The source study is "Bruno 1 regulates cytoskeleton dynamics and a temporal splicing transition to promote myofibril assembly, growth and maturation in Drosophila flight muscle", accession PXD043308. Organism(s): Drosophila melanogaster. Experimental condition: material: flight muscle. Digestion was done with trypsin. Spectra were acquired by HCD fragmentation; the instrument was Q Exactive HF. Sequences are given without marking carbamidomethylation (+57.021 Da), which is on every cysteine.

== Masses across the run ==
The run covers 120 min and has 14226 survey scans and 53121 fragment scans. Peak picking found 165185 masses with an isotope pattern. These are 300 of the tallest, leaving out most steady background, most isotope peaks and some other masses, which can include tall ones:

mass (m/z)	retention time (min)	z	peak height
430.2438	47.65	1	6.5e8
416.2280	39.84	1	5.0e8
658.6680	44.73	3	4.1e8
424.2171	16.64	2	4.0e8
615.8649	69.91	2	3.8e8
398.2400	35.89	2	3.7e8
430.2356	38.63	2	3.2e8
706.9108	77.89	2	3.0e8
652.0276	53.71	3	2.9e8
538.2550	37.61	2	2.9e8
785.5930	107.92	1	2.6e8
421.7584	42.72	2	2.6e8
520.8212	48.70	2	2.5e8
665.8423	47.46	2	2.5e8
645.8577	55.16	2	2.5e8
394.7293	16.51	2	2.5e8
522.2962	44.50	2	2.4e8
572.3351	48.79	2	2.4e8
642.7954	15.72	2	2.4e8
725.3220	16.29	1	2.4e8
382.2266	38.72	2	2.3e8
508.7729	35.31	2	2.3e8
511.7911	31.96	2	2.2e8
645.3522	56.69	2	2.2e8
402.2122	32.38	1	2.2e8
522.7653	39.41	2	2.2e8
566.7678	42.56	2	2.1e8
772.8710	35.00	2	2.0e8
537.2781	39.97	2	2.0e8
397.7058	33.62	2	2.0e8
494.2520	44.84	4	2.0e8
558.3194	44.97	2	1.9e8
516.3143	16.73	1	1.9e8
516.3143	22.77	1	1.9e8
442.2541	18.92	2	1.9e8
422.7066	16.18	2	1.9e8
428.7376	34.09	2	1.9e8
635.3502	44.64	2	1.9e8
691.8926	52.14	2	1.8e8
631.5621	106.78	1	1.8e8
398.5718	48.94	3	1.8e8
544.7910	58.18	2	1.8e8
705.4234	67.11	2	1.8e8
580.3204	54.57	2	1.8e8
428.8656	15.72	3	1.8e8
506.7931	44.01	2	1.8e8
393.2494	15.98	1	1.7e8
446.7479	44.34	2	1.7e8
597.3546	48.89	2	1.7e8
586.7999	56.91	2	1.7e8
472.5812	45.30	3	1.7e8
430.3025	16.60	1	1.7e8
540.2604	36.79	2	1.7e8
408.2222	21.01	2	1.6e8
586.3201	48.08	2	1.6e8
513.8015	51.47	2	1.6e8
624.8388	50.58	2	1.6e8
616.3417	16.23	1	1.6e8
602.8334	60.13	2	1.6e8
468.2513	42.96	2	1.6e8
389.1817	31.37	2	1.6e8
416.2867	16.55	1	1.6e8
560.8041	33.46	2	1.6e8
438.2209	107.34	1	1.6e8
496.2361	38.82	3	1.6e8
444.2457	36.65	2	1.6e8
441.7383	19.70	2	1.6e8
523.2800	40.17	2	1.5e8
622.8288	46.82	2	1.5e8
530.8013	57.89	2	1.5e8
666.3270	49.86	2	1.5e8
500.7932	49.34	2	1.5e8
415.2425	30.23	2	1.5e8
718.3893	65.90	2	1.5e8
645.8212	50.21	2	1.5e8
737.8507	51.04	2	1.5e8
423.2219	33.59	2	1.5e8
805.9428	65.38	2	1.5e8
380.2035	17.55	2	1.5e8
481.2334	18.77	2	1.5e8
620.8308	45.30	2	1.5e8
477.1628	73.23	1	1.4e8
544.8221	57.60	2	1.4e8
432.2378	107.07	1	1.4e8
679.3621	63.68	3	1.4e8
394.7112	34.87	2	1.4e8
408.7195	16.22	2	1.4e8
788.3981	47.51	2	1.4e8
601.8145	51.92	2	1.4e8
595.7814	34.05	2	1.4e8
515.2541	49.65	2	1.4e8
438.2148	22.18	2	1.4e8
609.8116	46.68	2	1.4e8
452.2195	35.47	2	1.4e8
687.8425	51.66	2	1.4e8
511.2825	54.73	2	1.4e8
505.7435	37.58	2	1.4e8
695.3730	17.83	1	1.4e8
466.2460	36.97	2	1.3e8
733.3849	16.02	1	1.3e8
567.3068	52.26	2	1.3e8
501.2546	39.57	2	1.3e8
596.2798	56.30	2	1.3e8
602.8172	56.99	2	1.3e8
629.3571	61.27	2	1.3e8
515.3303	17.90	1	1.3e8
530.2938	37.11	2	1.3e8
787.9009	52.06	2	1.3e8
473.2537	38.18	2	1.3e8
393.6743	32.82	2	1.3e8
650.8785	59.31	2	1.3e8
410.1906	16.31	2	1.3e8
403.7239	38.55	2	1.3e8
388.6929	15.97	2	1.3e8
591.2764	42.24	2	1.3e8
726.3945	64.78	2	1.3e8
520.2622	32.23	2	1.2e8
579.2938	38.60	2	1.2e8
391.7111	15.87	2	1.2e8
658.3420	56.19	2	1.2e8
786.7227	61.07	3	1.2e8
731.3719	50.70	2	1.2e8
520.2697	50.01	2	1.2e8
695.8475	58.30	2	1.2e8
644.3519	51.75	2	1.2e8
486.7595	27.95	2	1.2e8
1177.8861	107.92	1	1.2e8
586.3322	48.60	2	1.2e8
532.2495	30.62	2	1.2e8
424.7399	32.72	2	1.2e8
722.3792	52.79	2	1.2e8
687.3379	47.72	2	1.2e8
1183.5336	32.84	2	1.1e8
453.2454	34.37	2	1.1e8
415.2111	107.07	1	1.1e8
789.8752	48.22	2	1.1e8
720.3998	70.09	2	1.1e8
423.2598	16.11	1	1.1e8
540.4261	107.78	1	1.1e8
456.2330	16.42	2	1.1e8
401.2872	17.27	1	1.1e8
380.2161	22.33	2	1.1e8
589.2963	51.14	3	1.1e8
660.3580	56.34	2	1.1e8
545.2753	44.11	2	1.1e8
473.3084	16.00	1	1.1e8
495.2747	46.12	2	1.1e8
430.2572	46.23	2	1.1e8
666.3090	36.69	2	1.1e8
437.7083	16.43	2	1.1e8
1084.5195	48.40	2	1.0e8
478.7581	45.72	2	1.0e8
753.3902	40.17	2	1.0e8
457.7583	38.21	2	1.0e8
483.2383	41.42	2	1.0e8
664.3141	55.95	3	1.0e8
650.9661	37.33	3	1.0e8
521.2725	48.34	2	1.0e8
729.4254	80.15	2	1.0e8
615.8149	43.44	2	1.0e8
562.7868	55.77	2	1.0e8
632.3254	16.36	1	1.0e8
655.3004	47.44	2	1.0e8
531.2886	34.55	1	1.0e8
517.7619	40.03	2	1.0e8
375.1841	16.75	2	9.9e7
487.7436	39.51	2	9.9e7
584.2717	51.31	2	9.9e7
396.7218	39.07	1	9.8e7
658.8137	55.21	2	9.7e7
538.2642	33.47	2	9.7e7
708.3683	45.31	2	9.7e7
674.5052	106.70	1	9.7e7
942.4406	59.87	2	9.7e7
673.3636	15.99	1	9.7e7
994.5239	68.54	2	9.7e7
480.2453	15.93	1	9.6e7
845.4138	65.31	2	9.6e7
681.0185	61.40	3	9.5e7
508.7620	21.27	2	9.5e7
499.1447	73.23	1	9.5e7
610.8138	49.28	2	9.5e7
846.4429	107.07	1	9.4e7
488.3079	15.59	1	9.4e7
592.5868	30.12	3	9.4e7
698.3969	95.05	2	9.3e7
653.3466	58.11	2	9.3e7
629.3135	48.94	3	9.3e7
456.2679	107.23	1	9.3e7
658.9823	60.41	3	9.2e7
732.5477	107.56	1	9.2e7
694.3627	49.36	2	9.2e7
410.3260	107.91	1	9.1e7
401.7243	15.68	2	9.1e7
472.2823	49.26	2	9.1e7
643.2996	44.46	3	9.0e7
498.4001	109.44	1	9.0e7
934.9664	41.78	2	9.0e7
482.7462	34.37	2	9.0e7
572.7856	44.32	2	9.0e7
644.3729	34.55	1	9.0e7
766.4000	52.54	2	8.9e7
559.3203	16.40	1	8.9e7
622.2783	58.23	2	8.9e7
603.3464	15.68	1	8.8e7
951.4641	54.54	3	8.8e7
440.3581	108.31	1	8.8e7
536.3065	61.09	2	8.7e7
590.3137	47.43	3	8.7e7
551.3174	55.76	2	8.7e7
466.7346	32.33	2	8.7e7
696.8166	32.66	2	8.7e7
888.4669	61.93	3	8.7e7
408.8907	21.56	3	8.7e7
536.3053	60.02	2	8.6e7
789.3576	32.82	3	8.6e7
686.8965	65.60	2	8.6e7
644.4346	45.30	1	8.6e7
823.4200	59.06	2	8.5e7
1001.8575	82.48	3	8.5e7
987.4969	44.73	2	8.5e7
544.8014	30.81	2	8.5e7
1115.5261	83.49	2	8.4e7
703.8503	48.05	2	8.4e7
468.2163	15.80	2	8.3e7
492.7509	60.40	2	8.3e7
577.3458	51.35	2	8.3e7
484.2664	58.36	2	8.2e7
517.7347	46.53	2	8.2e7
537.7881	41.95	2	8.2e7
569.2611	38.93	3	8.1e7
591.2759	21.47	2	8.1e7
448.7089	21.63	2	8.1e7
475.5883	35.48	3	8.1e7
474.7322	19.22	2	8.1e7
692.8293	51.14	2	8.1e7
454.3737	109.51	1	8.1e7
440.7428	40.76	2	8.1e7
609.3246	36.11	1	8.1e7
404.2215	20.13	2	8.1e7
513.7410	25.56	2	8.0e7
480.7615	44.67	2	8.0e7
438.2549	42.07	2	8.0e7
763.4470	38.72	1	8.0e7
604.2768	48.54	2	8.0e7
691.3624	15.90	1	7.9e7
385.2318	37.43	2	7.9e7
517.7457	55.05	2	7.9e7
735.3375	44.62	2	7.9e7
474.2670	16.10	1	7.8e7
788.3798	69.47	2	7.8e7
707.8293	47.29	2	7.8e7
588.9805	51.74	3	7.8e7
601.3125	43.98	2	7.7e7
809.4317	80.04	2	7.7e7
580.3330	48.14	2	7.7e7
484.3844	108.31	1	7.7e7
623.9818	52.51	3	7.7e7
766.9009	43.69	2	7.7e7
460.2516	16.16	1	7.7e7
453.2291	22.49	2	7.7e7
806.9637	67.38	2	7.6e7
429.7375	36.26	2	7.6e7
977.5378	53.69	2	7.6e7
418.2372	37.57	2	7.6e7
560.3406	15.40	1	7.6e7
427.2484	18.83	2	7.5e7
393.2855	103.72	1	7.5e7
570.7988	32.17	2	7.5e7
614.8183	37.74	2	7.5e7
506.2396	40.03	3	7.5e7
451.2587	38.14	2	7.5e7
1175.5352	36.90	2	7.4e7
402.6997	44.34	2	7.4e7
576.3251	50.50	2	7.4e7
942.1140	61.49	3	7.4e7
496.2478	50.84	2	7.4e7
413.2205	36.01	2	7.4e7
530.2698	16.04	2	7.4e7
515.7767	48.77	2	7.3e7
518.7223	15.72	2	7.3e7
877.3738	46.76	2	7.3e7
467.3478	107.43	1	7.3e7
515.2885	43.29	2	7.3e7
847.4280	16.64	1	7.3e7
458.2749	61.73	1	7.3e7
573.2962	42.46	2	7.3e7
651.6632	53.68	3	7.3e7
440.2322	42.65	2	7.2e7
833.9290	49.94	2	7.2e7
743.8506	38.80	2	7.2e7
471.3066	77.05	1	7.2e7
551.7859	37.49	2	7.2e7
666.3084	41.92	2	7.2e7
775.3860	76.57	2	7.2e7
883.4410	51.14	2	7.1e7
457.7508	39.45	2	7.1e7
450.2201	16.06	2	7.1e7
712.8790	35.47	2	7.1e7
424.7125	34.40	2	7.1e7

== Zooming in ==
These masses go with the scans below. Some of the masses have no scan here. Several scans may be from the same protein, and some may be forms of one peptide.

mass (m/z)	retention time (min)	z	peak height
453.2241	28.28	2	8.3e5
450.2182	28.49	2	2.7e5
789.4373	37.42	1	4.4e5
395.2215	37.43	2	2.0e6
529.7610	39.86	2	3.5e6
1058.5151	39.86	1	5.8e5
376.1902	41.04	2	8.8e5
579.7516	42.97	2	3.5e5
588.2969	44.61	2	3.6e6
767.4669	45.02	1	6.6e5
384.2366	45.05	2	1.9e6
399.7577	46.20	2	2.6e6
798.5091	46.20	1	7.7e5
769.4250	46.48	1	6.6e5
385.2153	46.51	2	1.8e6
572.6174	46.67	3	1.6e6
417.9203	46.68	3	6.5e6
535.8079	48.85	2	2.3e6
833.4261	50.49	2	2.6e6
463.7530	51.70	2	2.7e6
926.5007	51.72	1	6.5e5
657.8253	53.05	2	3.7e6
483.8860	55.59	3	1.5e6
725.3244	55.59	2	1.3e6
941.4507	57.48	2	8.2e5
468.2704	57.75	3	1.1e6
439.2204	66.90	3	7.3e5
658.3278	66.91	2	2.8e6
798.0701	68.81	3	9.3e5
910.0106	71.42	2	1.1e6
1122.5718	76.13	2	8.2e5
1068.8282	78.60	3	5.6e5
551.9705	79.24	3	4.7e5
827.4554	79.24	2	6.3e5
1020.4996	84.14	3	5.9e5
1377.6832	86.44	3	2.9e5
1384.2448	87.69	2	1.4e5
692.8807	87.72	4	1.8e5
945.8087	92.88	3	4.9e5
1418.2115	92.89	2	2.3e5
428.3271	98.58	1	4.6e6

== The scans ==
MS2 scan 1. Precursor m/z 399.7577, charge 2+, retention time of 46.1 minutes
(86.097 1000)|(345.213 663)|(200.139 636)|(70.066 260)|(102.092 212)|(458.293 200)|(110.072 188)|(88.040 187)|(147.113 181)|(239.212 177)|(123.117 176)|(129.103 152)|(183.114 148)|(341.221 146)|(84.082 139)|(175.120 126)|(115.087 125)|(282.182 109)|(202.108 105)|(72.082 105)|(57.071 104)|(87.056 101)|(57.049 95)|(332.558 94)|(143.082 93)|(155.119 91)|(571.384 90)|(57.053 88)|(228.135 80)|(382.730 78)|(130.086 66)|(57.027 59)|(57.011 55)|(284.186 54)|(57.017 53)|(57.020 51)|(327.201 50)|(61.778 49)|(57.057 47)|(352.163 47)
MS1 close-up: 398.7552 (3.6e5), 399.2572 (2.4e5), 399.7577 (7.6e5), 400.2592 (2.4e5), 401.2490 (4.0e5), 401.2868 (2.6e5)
Matched peaks: 70.066 imm. P | 84.082 imm. K-NH3 | 86.097 imm. L/I | 87.056 a1 | 129.103 y1-H2O | 130.086 y1-NH3 | 147.113 y1 | 200.139 a2 | 228.135 b2 | 327.201 y3-H2O | 341.221 b3 | 345.213 y3 | 458.293 y4 | 571.384 y5
Potential peptides:
- NLLLPTK, 98%

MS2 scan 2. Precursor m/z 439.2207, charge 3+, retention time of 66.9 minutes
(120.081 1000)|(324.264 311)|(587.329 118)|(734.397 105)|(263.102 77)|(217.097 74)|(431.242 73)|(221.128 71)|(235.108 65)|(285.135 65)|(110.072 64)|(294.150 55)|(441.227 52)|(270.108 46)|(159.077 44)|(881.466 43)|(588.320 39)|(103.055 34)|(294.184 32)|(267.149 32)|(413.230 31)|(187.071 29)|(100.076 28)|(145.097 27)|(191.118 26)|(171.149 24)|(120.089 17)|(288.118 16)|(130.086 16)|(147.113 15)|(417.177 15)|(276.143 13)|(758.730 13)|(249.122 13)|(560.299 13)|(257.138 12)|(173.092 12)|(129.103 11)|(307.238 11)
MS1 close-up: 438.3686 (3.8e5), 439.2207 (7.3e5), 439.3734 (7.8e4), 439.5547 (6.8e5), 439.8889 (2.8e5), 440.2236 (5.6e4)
Matched peaks: 110.072 imm. H | 120.081 imm. F | 129.103 y1-H2O | 130.086 y1-NH3 | 145.097 int(AT-CO) | 147.113 y1 | 159.077 int(DA-CO) | 173.092 int(AT) | 187.071 int(DA) | 221.128 int(TF-CO) | 235.108 a2 | 249.122 int(TF) | 257.138 int(HF-CO) | 263.102 b2 | 270.108 int(DAT-H2O) | 285.135 int(HF) | 288.118 int(DAT) | 294.184 y2 | 413.230 y3-H2O | 417.177 b4-H2O | 431.242 y3 | 441.227 int(FGVH) | 587.329 y5 | 734.397 y6 | 881.466 y7
Potential peptides:
- FDATFFGVHFK, 99%

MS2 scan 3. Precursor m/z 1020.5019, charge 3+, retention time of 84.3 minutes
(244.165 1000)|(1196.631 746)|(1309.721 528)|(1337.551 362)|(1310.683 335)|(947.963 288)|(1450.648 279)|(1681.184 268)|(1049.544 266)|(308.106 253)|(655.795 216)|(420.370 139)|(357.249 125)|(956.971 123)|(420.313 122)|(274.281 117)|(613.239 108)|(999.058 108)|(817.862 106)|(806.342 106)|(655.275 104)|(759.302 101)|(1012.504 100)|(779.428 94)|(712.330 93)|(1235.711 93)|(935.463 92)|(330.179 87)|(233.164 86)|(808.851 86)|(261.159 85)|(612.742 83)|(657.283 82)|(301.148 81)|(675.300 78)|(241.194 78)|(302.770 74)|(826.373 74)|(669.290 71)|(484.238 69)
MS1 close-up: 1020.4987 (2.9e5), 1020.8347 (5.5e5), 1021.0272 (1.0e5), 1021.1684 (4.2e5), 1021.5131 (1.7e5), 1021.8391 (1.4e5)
Matched peaks: 233.164 int(LF-CO) | 244.165 y2 | 261.159 int(LF) | 308.106 b2 | 357.249 y3 | 612.742 b10 2+ | 613.239 b10 2+ M+1 | 669.290 b11 2+ | 817.862 b14-NH3 2+ | 826.373 b14 2+ | 1049.544 y9 | 1196.631 y10 | 1309.721 y11 | 1337.551 b11 | 1450.648 b12
Potential peptides:
- FCSAEYHTNNLLNSVLFDETFSLIPK, 90%

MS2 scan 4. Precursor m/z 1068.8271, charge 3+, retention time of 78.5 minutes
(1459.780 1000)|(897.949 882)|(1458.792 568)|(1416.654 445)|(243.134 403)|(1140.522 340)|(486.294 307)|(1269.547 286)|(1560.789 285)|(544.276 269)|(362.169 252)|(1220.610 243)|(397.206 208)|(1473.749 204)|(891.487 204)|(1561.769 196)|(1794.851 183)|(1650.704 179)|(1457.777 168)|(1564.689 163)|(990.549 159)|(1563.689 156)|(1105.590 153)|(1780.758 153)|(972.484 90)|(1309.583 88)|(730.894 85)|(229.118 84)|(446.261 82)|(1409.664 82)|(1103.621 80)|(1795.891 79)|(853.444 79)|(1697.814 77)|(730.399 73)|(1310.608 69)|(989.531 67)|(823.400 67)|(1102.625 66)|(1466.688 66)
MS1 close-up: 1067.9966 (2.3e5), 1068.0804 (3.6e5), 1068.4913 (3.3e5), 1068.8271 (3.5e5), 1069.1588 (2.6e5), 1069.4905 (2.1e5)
Matched peaks: 446.261 y4 | 891.487 y8 | 990.549 y9 | 1105.590 y10 | 1220.610 y11 | 1473.749 y14 | 1560.789 y15
Potential peptides:
- SIETACHNGPDSCTISGPVDDVAQFVADLK with an M+1 precursor, 50%
- SIETACHN[+0.9840]GPDSCTISGPVDDVAQFVADLK, 10%

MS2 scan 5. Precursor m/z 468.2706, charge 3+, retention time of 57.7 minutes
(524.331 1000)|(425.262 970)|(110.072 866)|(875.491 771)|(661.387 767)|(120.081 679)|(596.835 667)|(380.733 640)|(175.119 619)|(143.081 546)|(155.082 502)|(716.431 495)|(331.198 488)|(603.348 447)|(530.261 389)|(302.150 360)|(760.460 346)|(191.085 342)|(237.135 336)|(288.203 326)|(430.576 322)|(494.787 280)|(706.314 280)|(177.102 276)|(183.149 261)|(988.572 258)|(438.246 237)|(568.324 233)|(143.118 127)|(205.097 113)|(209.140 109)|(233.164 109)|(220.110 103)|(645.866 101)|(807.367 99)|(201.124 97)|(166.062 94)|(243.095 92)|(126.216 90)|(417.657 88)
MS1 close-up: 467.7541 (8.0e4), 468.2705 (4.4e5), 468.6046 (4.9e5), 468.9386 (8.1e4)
Matched peaks: 110.072 imm. H | 120.081 imm. F | 155.082 int(PG) | 175.119 y1 | 177.102 int(GF-CO) | 183.149 a2 | 205.097 int(GF) | 209.140 int(VH-CO) | 237.135 int(VH) | 288.203 y2 | 302.150 int(PGF) | 331.198 y5 2+ | 380.733 y6 2+ | 425.262 y3 | 430.576 y11 3+ | 438.246 y7 2+ | 494.787 y8 2+ | 524.331 y4 | 530.261 int(PGFID) | 568.324 y9 2+ | 596.835 y10 2+ | 661.387 y5 | 760.460 y6 | 875.491 y7 | 988.572 y8
Potential peptides:
- LPGFIDVHVHLR, 99%

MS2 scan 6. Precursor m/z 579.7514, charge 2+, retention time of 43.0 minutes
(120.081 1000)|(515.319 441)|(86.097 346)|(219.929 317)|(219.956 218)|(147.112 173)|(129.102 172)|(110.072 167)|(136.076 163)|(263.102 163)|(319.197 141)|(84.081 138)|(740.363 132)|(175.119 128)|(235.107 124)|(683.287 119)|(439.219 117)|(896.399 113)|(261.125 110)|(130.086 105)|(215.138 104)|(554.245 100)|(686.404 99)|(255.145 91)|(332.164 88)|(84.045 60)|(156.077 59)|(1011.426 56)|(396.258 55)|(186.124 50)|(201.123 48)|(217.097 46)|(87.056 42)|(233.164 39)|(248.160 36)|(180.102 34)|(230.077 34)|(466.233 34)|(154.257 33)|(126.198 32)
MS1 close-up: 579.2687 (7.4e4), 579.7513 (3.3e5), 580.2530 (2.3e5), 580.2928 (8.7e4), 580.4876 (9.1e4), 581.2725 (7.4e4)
Matched peaks: 84.045 imm. E-H2O | 84.081 imm. K-NH3 | 87.056 imm. N | 120.081 imm. F | 129.102 y1-H2O | 130.086 y1-NH3 | 136.076 imm. Y | 147.112 y1 | 230.077 int(DN) | 235.107 a2 | 263.102 b2 | 439.219 y3 | 554.245 y4 | 683.287 y5 | 896.399 y7 | 1011.426 y8
Potential peptides:
- FDNVEDYEK, 99%

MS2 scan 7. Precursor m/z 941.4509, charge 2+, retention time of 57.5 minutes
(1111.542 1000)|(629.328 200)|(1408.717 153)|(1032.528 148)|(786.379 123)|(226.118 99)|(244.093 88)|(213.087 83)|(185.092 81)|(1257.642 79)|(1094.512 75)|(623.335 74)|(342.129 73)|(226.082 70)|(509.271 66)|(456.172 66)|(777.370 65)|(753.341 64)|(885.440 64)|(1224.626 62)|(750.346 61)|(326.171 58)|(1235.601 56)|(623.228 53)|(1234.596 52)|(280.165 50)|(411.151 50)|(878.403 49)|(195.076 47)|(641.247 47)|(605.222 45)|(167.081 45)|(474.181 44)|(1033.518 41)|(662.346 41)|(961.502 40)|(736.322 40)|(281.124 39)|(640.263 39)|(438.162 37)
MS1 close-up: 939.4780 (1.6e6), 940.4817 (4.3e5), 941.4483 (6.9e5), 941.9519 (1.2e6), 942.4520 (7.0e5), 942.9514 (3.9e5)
Matched peaks: 167.081 int(PS-H2O) | 185.092 int(PS) | 213.087 b2-H2O | 226.082 int(EN-H2O) | 244.093 int(EN) | 326.171 int(PEV) | 342.129 b3-H2O | 456.172 b4-H2O | 474.181 b4 | 509.271 y4 | 640.263 b6-H2O | 641.247 b6-NH3 | 750.346 int(PEVYNF) | 753.341 b7-H2O | 786.379 y6 | 885.440 y7 | 1094.512 y9-NH3 | 1111.542 y9 | 1224.626 y10 | 1408.717 y12
Potential peptides:
- ETENPSIPEVYNFQSK, 90%

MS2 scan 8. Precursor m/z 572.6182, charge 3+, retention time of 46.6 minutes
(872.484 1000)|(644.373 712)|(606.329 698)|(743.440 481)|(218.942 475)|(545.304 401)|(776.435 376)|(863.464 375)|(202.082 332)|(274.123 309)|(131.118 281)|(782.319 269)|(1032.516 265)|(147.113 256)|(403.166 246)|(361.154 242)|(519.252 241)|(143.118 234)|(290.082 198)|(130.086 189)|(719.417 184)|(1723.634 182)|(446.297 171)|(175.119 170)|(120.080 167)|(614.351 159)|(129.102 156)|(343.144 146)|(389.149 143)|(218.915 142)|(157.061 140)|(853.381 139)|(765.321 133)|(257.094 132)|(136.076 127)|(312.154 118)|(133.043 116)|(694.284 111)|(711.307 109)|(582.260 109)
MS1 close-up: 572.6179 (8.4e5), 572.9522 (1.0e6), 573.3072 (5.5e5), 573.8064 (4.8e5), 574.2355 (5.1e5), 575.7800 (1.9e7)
Matched peaks: 129.102 y1-H2O | 130.086 y1-NH3 | 133.043 imm. C(cam) | 147.113 y1 | 202.082 b2 | 343.144 int(ICS-H2O) | 361.154 int(ICS) | 446.297 y4 | 582.260 b6 | 606.329 y5 | 694.284 b7-NH3 | 711.307 b7 | 719.417 y6 | 765.321 b8-NH3 | 776.435 y7 | 853.381 b9 | 863.464 y8
Potential peptides:
- SNVGHSEAASGICSLVK, 99%

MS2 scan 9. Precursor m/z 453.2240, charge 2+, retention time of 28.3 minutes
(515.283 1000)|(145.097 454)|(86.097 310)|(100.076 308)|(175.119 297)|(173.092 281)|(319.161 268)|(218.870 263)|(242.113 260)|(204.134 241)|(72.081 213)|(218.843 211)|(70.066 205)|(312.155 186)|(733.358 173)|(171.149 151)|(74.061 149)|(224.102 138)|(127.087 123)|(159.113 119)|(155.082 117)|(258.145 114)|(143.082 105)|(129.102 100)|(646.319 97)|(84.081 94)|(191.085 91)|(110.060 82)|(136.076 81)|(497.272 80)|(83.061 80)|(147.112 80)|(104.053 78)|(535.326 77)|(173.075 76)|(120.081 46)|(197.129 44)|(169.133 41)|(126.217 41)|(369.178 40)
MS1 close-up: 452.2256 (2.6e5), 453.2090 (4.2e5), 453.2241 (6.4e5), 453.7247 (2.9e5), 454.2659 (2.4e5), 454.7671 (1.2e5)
Matched peaks: 70.066 imm. P | 72.081 imm. V | 74.061 imm. T | 84.081 imm. K-NH3 | 104.053 imm. M | 129.102 y1-H2O | 145.097 a2 | 147.112 y1 | 155.082 b2-H2O | 169.133 int(PV-CO) | 173.092 b2 | 197.129 int(PV) | 204.134 y2 | 242.113 b3-H2O | 258.145 y5 2+ | 312.155 int(PVD) | 319.161 y3 | 369.178 int(PVDG) | 497.272 y5-H2O | 515.283 y5 | 646.319 y6 | 733.358 y7
Potential peptides:
- ATSMPVDGK, 99%

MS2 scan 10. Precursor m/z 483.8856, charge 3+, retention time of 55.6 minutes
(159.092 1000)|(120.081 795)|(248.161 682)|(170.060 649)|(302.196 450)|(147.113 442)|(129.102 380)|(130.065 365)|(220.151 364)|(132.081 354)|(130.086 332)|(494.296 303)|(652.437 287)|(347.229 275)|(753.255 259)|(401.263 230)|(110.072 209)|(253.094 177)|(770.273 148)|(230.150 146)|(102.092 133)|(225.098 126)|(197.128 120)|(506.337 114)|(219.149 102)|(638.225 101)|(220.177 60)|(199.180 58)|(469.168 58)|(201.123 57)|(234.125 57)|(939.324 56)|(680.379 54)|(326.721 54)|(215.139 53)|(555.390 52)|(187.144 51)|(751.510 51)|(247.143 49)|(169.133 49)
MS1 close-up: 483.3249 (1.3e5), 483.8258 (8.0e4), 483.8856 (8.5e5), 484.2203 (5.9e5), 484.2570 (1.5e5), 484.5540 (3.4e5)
Matched peaks: 110.072 imm. H | 120.081 imm. F | 129.102 y1-H2O | 130.086 y1-NH3 | 147.113 y1 | 159.092 imm. W | 201.123 int(VT) | 219.149 int(FV-CO) | 225.098 int(HS) | 230.150 y2-H2O | 247.143 int(FV) | 248.161 y2 | 253.094 int(DH) | 347.229 y3 | 469.168 int(DHSE) | 494.296 y4 | 680.379 y5 | 770.273 b6
Potential peptides:
- WDHSEDWFVTK, 99%

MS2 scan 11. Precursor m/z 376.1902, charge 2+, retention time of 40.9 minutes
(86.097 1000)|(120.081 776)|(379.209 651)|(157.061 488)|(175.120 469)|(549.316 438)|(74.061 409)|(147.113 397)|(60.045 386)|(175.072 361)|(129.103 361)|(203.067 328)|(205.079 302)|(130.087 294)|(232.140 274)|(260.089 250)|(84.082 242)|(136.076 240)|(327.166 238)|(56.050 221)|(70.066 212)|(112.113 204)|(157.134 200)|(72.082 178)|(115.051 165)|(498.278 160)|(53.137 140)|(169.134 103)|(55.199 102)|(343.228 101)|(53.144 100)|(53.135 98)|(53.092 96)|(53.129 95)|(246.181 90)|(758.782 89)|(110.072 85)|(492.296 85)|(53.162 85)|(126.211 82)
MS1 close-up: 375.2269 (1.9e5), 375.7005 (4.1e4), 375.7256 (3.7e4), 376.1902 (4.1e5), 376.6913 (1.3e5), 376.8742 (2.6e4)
Matched peaks: 60.045 a1 | 86.097 imm. L/I | 120.081 imm. F | 175.072 a2 | 175.120 y1 | 203.067 b2 | 232.140 y2 | 260.089 b3 | 379.209 y3 | 492.296 y4 | 549.316 y5
Potential peptides:
- SDGLFGR, 99%

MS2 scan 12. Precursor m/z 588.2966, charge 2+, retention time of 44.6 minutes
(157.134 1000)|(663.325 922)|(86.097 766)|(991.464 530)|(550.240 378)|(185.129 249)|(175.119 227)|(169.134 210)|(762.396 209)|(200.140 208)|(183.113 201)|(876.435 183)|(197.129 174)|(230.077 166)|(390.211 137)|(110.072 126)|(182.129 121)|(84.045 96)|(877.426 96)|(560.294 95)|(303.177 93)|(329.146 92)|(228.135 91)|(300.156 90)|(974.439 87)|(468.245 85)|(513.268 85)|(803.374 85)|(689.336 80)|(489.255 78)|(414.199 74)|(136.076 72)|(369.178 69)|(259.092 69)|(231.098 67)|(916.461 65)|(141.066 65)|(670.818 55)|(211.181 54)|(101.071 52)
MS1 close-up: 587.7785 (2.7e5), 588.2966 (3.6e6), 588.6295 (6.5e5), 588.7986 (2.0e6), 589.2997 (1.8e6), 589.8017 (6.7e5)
Matched peaks: 84.045 imm. Q-NH3 | 86.097 imm. L/I | 101.071 imm. Q | 157.134 a2 | 175.119 y1 | 185.129 b2 | 230.077 int(DN) | 300.156 b3 | 303.177 y2 | 329.146 int(DNV) | 390.211 y3 | 414.199 b4 | 513.268 b5 | 550.240 y4 | 663.325 y5 | 762.396 y6 | 876.435 y7 | 974.439 y8-NH3 | 991.464 y8
Potential peptides:
- AIDNVLCSQR, 99%

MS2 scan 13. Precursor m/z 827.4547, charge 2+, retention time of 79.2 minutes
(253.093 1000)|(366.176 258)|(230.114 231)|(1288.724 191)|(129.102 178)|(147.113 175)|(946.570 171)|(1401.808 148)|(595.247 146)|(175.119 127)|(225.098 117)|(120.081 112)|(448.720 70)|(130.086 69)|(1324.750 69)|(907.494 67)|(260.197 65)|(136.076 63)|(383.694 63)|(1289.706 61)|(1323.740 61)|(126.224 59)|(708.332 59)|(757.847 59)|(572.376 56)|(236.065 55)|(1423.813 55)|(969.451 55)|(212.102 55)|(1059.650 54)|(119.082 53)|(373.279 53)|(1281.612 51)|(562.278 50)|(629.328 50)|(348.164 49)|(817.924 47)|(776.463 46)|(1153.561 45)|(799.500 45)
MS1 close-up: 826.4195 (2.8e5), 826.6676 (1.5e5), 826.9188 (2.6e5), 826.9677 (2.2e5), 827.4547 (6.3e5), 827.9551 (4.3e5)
Matched peaks: 120.081 imm. F | 129.102 y1-H2O | 130.086 y1-NH3 | 147.113 y1 | 225.098 a2 | 253.093 b2 | 260.197 y2 | 348.164 b3-H2O | 366.176 b3 | 373.279 y3 | 572.376 y5 | 595.247 b5 | 708.332 b6 | 799.500 y7 | 946.570 y8 | 969.451 b8 | 1059.650 y9 | 1153.561 b10 | 1281.612 b11 | 1288.724 y11 | 1401.808 y12
Potential peptides:
- DHLNDIFNLAQLLK, 99%

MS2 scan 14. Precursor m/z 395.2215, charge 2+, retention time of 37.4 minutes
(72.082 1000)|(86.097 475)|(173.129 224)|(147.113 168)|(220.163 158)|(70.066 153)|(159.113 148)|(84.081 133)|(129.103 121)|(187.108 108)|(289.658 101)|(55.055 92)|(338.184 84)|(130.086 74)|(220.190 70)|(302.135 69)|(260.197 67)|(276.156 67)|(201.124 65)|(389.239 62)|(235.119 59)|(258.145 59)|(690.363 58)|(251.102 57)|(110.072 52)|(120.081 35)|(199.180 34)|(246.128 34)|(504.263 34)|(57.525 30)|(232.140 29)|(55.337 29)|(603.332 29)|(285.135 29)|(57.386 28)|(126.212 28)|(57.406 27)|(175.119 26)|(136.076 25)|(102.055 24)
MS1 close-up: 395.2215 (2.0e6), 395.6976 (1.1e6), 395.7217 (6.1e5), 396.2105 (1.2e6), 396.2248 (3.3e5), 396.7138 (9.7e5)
Matched peaks: 72.082 imm. V | 84.081 imm. K-NH3 | 86.097 imm. L/I | 102.055 imm. E | 129.103 y1-H2O | 130.086 y1-NH3 | 147.113 y1 | 159.113 a2 | 187.108 b2 | 258.145 y2-H2O | 276.156 y2 | 302.135 int(SVD) | 389.239 y3 | 504.263 y4 | 603.332 y5 | 690.363 y6
Potential peptides:
- VSVDLEK, 99%

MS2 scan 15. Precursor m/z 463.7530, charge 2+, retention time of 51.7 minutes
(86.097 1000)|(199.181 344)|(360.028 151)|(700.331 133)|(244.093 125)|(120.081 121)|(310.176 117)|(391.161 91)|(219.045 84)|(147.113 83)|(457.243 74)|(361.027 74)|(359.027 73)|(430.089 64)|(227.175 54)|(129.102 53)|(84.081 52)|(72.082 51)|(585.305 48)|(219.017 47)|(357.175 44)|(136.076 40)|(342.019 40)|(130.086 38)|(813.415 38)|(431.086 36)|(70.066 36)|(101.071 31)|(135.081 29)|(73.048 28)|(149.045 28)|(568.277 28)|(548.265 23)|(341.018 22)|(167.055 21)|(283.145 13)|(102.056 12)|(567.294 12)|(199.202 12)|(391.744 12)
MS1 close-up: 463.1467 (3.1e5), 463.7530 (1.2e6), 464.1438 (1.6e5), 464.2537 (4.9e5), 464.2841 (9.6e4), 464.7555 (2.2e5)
Matched peaks: 84.081 imm. K-NH3 | 86.097 imm. L/I | 101.071 imm. Q | 120.081 imm. F | 129.102 y1-H2O | 130.086 y1-NH3 | 136.076 imm. Y | 147.113 y1 | 199.181 a2 | 227.175 b2 | 244.093 int(DQ) | 310.176 y2 | 357.175 int(LDQ) | 391.161 int(DQF) | 457.243 y3 | 567.294 y4-H2O | 568.277 y4-NH3 | 585.305 y4 | 700.331 y5 | 813.415 y6
Potential peptides:
- LLDQFYK, 99%

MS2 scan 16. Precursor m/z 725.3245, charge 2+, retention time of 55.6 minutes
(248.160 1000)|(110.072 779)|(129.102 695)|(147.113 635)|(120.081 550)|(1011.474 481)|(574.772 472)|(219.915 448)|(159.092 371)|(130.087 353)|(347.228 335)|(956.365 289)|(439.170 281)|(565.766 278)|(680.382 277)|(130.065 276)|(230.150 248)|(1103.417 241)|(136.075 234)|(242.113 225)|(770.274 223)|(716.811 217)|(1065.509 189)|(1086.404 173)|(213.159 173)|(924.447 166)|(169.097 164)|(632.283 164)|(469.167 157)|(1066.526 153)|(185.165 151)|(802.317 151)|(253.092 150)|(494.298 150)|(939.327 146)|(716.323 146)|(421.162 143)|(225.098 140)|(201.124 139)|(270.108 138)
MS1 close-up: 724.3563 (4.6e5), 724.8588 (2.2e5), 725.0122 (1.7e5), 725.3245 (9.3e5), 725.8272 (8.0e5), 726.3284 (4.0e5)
The same neutral mass as scan 10, at another charge and at about the same time. The peaks in common include that scan's b6, y1, y2, y3, y4 and y5.
Matched peaks: 110.072 imm. H | 120.081 imm. F | 129.102 y1-H2O | 130.087 y1-NH3 | 147.113 y1 | 159.092 imm. W | 201.124 int(VT) | 225.098 int(HS) | 230.150 y2-H2O | 248.160 y2 | 253.092 int(DH) | 347.228 y3 | 421.162 b3-H2O | 439.170 b3 | 469.167 int(DHSE) | 494.298 y4 | 565.766 y9-H2O 2+ | 574.772 y9 2+ | 632.283 y10 2+ | 680.382 y5 | 716.323 parent-H2O 2+ | 716.811 parent-NH3 2+ | 770.274 b6 | 924.447 y7 | 1011.474 y8 | 1103.417 b8
Potential peptides:
- WDHSEDWFVTK, 99%

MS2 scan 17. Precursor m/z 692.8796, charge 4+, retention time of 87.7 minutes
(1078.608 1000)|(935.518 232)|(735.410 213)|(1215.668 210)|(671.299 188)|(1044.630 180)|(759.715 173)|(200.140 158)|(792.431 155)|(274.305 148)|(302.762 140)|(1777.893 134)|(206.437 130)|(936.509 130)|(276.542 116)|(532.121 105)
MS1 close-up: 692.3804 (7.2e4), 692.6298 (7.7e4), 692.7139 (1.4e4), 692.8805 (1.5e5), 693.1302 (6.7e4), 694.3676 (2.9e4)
Matched peaks: 671.299 b7 | 735.410 y6 | 935.518 y17 2+ | 1078.608 y9 | 1215.668 y10
Potential peptides:
- NGEIDAAIIGGSNLLLHPFVTLQFAR with an M+2 precursor, 60%

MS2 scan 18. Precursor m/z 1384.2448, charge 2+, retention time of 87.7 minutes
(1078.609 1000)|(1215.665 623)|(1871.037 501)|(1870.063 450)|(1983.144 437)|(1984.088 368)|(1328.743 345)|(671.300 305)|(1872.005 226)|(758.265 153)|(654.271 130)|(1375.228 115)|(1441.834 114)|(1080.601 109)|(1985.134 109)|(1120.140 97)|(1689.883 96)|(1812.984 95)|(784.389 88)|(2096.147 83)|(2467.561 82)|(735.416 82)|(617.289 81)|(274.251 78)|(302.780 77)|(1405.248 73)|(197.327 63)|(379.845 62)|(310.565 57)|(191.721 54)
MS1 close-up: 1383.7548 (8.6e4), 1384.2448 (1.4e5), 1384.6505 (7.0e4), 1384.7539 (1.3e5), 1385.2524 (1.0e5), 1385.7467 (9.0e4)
Matched peaks: 654.271 b7-NH3 | 671.300 b7 | 735.416 y6 | 784.389 b8 | 1078.609 y9 | 1120.140 y21 2+ | 1215.665 y10 | 1328.743 y11 | 1375.228 parent-H2O 2+ | 1441.834 y12 | 1689.883 b17 | 1871.037 y17 | 1984.088 y18
Potential peptides:
- NGEIDAAIIGGSN[+0.9840]LLLHPFVTLQFAR, 80%

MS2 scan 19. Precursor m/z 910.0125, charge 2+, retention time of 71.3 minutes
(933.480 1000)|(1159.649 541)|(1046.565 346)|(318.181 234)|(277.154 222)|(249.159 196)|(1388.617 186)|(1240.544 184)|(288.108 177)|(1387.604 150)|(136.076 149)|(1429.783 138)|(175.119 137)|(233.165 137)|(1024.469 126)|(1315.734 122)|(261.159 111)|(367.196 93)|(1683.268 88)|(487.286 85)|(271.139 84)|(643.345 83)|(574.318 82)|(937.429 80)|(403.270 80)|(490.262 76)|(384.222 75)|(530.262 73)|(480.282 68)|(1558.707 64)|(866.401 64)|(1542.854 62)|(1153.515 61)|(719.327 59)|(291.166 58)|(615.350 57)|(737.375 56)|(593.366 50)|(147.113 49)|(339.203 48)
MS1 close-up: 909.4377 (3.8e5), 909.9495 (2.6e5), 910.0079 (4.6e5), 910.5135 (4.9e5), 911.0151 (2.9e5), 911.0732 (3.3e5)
Matched peaks: 136.076 imm. Y | 175.119 y1 | 249.159 a2 | 271.139 int(NGV) | 277.154 b2 | 384.222 int(LNGV) | 643.345 b6-NH3 | 933.480 y8 | 1046.565 y9 | 1159.649 y10 | 1315.734 y12 | 1429.783 y13 | 1542.854 y14
Potential peptides:
- IYLNGVLLPAANLYER, 90%

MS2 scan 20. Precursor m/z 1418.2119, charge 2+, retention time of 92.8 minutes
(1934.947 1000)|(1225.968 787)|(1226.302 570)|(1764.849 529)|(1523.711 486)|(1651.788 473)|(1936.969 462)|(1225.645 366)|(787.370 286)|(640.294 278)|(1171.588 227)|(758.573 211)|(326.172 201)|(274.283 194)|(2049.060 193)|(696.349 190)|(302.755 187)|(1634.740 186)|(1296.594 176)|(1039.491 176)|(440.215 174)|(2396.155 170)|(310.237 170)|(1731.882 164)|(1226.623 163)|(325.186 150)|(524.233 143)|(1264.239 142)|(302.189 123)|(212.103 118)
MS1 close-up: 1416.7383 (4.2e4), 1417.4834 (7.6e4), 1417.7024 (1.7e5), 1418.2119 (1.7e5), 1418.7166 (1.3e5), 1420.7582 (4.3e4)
Matched peaks: 212.103 b2 | 325.186 b3 | 326.172 int(PLD) | 440.215 b4 | 640.294 b6 | 696.349 y6 | 787.370 b7 | 1039.491 y9 | 1296.594 y11 | 1523.711 y13 | 1634.740 y14-NH3 | 1651.788 y14 | 1764.849 y15 | 1934.947 y17 | 2396.155 b22-H2O
Potential peptides:
- NPLDAEFIGLLQNIQEEDVSGMVFR with an M+1 precursor, 99%

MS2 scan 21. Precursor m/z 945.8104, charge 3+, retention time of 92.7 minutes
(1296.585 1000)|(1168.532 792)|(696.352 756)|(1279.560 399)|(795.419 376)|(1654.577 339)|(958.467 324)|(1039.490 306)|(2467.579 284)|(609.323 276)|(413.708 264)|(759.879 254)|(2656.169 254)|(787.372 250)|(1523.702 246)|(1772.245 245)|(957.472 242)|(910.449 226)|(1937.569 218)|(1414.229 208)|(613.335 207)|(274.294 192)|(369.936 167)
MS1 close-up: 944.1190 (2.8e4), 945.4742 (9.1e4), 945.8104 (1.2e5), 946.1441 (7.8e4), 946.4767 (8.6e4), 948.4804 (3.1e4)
Matched peaks: 609.323 y5 | 696.352 y6 | 787.372 b7 | 795.419 y7 | 910.449 y8 | 957.472 b9 | 1039.490 y9 | 1168.532 y10 | 1279.560 y11-NH3 | 1296.585 y11 | 1523.702 y13
Potential peptides:
- NPLDAEFIGLLQNIQEEDVSGMVFR with an M+1 precursor, 90%

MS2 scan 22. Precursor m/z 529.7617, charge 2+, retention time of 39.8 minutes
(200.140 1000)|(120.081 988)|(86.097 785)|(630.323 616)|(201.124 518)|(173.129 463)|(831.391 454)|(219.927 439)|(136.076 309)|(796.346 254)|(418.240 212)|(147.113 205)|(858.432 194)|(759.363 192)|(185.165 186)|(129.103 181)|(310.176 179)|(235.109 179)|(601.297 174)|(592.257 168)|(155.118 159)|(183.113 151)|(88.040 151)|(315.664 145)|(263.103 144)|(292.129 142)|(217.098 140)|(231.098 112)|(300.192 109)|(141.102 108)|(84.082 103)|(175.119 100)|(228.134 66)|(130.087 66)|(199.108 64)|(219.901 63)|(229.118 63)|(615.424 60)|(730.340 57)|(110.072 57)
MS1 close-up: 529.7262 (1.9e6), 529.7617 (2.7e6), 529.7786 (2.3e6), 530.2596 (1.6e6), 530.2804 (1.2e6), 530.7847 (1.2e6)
Matched peaks: 84.082 imm. K-NH3 | 86.097 imm. L/I | 129.103 y1-H2O | 130.087 y1-NH3 | 136.076 imm. Y | 147.113 y1 | 200.140 a2 | 228.134 b2 | 310.176 y2 | 601.297 y4 | 730.340 y5 | 831.391 y6
Potential peptides:
- NITEYQYK, 99%

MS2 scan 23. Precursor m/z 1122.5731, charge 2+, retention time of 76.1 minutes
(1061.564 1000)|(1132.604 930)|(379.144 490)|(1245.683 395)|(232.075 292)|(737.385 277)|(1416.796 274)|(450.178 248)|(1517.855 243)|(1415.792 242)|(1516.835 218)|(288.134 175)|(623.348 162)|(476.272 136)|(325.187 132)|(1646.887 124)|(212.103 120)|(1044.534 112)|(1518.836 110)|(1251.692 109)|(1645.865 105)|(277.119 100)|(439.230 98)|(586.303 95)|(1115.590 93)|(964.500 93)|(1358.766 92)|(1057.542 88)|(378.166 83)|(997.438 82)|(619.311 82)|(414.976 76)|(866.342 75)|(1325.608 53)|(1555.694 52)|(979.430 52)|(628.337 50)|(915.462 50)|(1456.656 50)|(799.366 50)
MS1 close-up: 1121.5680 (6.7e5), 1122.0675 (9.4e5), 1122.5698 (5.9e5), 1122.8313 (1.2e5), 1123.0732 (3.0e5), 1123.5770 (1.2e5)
Matched peaks: 212.103 int(PN) | 232.075 b2 | 277.119 int(FE) | 325.187 int(PNI) | 378.166 int(FET) | 379.144 b3 | 439.230 int(PNIN) | 450.178 b4 | 476.272 y4 | 586.303 int(PNINF) | 623.348 y5 | 737.385 y6 | 866.342 b8-H2O | 964.500 y8 | 979.430 b9-H2O | 997.438 b9 | 1044.534 y9-NH3 | 1061.564 y9 | 1132.604 y10 | 1245.683 y11 | 1358.766 y12 | 1415.792 y13 | 1416.796 y13 M+1 | 1516.835 y14 | 1645.865 y15
Potential peptides:
- ACFAFETGLIAPNINFTEVK with an M+2 precursor, 99%

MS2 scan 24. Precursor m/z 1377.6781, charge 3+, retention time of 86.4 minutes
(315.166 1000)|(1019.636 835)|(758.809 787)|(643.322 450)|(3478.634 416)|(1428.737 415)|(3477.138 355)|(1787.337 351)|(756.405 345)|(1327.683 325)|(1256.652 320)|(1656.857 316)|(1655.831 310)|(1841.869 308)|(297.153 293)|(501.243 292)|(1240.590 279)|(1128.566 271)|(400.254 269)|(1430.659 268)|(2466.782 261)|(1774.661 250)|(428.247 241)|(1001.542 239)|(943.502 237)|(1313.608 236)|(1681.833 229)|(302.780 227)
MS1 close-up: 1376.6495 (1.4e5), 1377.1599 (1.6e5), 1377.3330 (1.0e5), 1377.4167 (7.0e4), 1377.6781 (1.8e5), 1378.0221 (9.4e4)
Matched peaks: 297.153 b3-H2O | 315.166 b3 | 400.254 a4 | 428.247 b4 | 501.243 y3 | 643.322 y5 | 756.405 y6 | 1128.566 y9 | 1256.652 y10 | 1327.683 y11 | 1428.737 y12 | 1655.831 y15 | 1787.337 y33 2+
Potential peptides:
- SLNIQPDYIIGHSVGELGCAYADGGLTAQQMILAAYYR with an M+2 precursor, 85%

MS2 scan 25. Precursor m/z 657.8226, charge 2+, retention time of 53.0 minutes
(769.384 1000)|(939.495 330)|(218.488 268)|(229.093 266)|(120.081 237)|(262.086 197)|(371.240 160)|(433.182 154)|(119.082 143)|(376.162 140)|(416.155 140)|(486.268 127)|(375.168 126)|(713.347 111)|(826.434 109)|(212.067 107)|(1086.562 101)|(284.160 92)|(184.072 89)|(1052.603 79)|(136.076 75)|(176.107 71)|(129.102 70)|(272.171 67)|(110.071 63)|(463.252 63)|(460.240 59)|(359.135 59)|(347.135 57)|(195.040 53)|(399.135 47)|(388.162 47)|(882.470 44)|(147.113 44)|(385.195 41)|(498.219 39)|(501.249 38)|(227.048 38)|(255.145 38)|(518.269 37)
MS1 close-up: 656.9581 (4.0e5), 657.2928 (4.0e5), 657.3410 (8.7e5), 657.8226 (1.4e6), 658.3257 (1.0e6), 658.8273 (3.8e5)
Matched peaks: 120.081 imm. F | 212.067 b2-NH3 | 229.093 b2 | 255.145 y2-NH3 | 272.171 y2 | 359.135 b3-NH3 | 371.240 y3 | 376.162 b3 | 385.195 y7 2+ | 416.155 b4-NH3 | 433.182 b4 | 486.268 y4 | 498.219 int(PADDV) | 769.384 y7 | 882.470 y8 | 939.495 y9 | 1086.562 y10
Potential peptides:
- NNFGIPADDVPR, 90%

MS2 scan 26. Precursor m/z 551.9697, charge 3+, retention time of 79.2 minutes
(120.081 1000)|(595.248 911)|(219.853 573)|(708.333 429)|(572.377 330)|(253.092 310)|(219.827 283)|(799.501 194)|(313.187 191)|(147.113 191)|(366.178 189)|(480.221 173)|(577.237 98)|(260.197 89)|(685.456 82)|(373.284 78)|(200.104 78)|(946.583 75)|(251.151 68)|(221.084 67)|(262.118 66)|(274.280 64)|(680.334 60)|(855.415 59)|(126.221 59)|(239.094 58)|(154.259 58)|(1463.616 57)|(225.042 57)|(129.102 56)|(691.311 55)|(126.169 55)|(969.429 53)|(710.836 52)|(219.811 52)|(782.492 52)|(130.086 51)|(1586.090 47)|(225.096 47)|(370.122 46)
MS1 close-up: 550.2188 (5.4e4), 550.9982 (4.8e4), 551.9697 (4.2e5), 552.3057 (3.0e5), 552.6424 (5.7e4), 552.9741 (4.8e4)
Same neutral mass as scan 13, at another charge and at about the same time. Shared peaks include that scan's b6, b8, y1, y2, y3, y5, y7 and y8.
Matched peaks: 120.081 imm. F | 129.102 y1-H2O | 130.086 y1-NH3 | 147.113 y1 | 200.104 int(AQ) | 225.096 a2 | 251.151 int(HL) | 253.092 b2 | 260.197 y2 | 262.118 int(FN) | 313.187 int(LAQ) | 366.178 b3 | 373.284 y3 | 480.221 b4 | 572.377 y5 | 577.237 b5-H2O | 595.248 b5 | 680.334 a6 | 685.456 y6 | 691.311 b6-NH3 | 708.333 b6 | 782.492 y7-NH3 | 799.501 y7 | 855.415 b7 | 946.583 y8 | 969.429 b8
Potential peptides:
- DHLNDIFNLAQLLK, 99%

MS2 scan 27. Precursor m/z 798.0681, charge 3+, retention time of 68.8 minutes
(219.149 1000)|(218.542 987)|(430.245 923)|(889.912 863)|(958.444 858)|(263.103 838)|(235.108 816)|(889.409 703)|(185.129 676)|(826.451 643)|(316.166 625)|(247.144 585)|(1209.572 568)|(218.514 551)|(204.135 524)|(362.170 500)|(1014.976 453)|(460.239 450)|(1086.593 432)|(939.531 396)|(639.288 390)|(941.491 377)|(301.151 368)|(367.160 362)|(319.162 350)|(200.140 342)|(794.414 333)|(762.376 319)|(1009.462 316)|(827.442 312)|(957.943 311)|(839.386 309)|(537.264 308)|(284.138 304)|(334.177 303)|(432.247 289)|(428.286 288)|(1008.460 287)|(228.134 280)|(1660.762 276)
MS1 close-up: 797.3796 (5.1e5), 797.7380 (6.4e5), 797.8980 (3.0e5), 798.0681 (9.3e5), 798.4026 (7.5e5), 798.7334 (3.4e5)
Matched peaks: 204.135 y2 | 219.149 a2 | 247.144 b2 | 301.151 y3-H2O | 316.166 b3-H2O | 319.162 y3 | 334.177 b3 | 432.247 y4 | 826.451 y8 | 939.531 y9 | 1086.593 y10 | 1660.762 y15
Potential peptides:
- VFSVNLASDNEEFLSGHIIDGK with an M+1 precursor, 90%

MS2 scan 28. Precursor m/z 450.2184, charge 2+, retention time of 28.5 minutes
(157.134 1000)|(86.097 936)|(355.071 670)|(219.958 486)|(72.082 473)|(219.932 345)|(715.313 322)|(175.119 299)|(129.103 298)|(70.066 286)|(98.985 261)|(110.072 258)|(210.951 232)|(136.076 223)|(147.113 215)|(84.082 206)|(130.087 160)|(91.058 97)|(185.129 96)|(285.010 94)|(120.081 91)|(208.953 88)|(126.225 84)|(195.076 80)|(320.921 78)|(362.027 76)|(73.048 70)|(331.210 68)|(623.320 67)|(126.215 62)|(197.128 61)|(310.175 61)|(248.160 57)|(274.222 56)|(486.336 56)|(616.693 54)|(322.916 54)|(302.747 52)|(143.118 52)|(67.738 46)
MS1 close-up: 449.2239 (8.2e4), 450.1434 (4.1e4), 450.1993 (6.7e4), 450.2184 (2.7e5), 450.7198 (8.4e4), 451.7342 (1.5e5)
Matched peaks: 84.082 imm. K-NH3 | 86.097 imm. L/I | 129.103 y1-H2O | 130.087 y1-NH3 | 136.076 imm. Y | 147.113 y1 | 157.134 a2 | 185.129 b2 | 310.175 y2 | 715.313 y6
Potential peptides:
- AIGCSTYK, 90%

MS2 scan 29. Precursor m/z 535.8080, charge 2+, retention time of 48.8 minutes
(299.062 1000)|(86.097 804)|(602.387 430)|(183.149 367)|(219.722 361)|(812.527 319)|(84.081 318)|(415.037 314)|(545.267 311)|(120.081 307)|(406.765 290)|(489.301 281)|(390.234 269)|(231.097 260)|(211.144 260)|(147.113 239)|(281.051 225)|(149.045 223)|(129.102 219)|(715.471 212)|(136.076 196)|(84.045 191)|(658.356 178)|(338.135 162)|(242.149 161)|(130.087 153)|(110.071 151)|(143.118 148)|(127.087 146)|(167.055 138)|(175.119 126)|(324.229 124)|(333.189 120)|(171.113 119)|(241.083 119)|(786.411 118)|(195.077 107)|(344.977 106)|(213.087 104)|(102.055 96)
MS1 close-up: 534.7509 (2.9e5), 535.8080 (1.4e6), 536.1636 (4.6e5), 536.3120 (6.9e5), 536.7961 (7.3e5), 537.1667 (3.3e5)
Matched peaks: 84.045 imm. E-H2O | 84.081 imm. K-NH3 | 86.097 imm. L/I | 102.055 a1 | 129.102 y1-H2O | 130.087 y1-NH3 | 147.113 y1 | 231.097 a2 | 241.083 b2-H2O | 324.229 int(PLL) | 338.135 b3-H2O | 390.234 y4 | 406.765 y8 2+ | 489.301 y5 | 602.387 y6 | 715.471 y7 | 812.527 y8
Potential peptides:
- EEPLLVGSVK, 99%

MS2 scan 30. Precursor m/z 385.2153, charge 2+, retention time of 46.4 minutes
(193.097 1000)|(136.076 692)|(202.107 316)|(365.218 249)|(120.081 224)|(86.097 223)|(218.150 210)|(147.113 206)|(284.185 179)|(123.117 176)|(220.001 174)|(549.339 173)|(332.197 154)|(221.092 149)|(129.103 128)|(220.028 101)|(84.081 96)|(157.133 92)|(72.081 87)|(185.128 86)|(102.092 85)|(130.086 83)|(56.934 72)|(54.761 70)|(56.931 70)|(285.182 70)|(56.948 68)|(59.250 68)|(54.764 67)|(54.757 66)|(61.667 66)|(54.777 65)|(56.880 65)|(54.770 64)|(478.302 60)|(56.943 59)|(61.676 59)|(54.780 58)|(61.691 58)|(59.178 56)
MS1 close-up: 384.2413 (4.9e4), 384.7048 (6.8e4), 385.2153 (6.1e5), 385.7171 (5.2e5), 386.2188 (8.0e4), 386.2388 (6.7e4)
Matched peaks: 84.081 imm. K-NH3 | 86.097 imm. L/I | 120.081 imm. F | 129.103 y1-H2O | 130.086 y1-NH3 | 136.076 imm. Y | 147.113 y1 | 157.133 int(AI-CO) | 185.128 int(AI) | 193.097 a2 | 218.150 y2 | 221.092 b2 | 332.197 int(AIF) | 365.218 y3 | 478.302 y4 | 549.339 y5
Potential peptides:
- GYAIFAK, 99%

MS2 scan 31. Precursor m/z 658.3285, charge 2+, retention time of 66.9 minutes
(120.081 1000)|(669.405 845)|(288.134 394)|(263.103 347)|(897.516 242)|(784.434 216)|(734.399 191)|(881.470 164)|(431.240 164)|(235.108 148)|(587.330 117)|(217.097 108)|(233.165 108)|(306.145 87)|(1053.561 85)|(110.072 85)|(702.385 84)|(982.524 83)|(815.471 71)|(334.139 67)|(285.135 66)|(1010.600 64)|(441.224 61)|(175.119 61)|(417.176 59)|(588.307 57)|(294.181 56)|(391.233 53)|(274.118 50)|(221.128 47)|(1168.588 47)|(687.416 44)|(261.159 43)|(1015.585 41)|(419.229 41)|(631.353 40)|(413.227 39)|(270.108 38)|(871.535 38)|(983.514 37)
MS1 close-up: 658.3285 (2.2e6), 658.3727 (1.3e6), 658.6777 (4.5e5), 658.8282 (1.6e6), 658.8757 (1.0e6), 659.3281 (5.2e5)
Same neutral mass as scan 2, in a different charge state and at about the same time. The peaks in common include scan 2's b2, y2, y3, y5, y6 and y7.
Matched peaks: 110.072 imm. H | 120.081 imm. F | 235.108 a2 | 263.103 b2 | 285.135 int(HF) | 294.181 y2 | 306.145 a3 | 334.139 b3 | 413.227 y3-H2O | 417.176 b4-H2O | 431.240 y3 | 441.224 int(FGVH) | 587.330 y5 | 734.399 y6 | 881.470 y7 | 982.524 y8 | 1053.561 y9 | 1168.588 y10
Potential peptides:
- FDATFFGVHFK, 99%
Likely co-fragmented peptide: GTFIIDPNGILR, 2+, precursor 658.37. Ions: 175.119 y1 | 419.229 b4 | 669.405 y6 | 784.434 y7 | 897.516 y8 | 1010.600 y9

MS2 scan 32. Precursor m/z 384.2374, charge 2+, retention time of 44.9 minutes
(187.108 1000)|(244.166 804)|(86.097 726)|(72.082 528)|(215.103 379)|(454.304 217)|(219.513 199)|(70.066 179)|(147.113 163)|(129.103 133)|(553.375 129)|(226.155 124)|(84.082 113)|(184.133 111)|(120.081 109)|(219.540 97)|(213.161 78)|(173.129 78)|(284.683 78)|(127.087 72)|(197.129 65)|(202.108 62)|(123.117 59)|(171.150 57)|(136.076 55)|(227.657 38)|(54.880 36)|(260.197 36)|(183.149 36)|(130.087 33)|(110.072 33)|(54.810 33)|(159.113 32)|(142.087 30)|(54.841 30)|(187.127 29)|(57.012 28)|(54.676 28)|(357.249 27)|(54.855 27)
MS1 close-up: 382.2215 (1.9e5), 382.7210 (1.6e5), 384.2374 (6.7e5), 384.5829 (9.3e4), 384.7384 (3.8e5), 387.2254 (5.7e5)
Matched peaks: 70.066 imm. P | 72.082 imm. V | 84.082 imm. K-NH3 | 86.097 imm. L/I | 129.103 y1-H2O | 130.087 y1-NH3 | 147.113 y1 | 187.108 a2 | 197.129 int(VP) | 215.103 b2 | 226.155 y2-H2O | 227.657 y4 2+ | 244.166 y2 | 357.249 y3 | 454.304 y4 | 553.375 y5
Potential peptides:
- DVVPLPK, 98%

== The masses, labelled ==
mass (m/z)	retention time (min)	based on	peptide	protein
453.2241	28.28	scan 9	ATSMPVDGK	FASN3
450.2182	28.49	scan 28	AIGCSTYK	r
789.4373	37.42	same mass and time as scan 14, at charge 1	VSVDLEK	FASN3
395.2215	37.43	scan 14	VSVDLEK	FASN3
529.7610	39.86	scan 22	NITEYQYK	FASN3
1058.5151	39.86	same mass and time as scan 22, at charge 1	NITEYQYK	FASN3
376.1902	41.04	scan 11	SDGLFGR	FASN3
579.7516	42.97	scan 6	FDNVEDYEK	r
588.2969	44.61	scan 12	AIDNVLCSQR	FASN3
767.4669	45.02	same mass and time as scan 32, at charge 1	DVVPLPK	FASN3
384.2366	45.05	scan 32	DVVPLPK	FASN3
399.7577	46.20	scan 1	NLLLPTK	FASN3
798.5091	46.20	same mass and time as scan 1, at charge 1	NLLLPTK	FASN3
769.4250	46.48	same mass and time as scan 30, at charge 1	GYAIFAK	FASN3
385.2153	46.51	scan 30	GYAIFAK	FASN3
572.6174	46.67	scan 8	SNVGHSEAASGICSLVK	FASN3
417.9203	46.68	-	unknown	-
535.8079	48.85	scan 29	EEPLLVGSVK	FASN3
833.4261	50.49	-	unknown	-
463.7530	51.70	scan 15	LLDQFYK	FASN3
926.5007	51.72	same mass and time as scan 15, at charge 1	LLDQFYK	FASN3
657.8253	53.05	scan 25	NNFGIPADDVPR	FASN3
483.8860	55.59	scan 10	WDHSEDWFVTK	FASN3
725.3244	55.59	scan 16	WDHSEDWFVTK	FASN3
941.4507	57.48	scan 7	ETENPSIPEVYNFQSK	FASN3
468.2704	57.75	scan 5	LPGFIDVHVHLR	r
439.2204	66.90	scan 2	FDATFFGVHFK	FASN3
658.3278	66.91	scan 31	FDATFFGVHFK	FASN3
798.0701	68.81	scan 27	VFSVNLASDNEEFLSGHIIDGK with an M+1 precursor	FASN3
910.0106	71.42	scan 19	IYLNGVLLPAANLYER	FASN3
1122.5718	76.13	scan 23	ACFAFETGLIAPNINFTEVK with an M+2 precursor	FASN3
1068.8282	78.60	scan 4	SIETACHNGPDSCTISGPVDDVAQFVADLK with an M+1 precursor (uncertain)	FASN3, if the peptide is right
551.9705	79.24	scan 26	DHLNDIFNLAQLLK	r
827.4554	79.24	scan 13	DHLNDIFNLAQLLK	r
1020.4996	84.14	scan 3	FCSAEYHTNNLLNSVLFDETFSLIPK	FASN3
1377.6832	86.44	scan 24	SLNIQPDYIIGHSVGELGCAYADGGLTAQQMILAAYYR with an M+2 precursor	FASN3
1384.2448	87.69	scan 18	NGEIDAAIIGGSN[+0.9840]LLLHPFVTLQFAR (uncertain)	FASN3, if the peptide is right
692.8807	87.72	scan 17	NGEIDAAIIGGSNLLLHPFVTLQFAR with an M+2 precursor (uncertain)	FASN3, if the peptide is right
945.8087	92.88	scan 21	NPLDAEFIGLLQNIQEEDVSGMVFR with an M+1 precursor	FASN3
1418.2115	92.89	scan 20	NPLDAEFIGLLQNIQEEDVSGMVFR with an M+1 precursor	FASN3
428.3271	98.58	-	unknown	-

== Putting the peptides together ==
- Scans 1, 2, 3, 7, 8, 9, 10, 11, 12, 14, 15, 16, 19, 20, 21, 22, 23, 24, 25, 27, 29, 30, 31 and 32: 21 peptides of Fatty acid synthase (FASN3, Q7PLB8). These scans cover residues 35-42, 77-87, 289-295, 324-380, 396-402, 429-440, 462-493, 593-630, 633-639, 753-778, 826-841, 859-869, 882-903, 943-951, 981-996, 1030-1036 and 1062-1068 of its 2394 residues. Scans 4, 17 and 18 may belong here too.
- Scans 5, 6, 13, 26 and 28: 4 peptides of Multifunctional protein r (r, P05990). These scans cover residues 278-285, 1479-1490, 1929-1942 and 2147-2155 of its 2224 residues.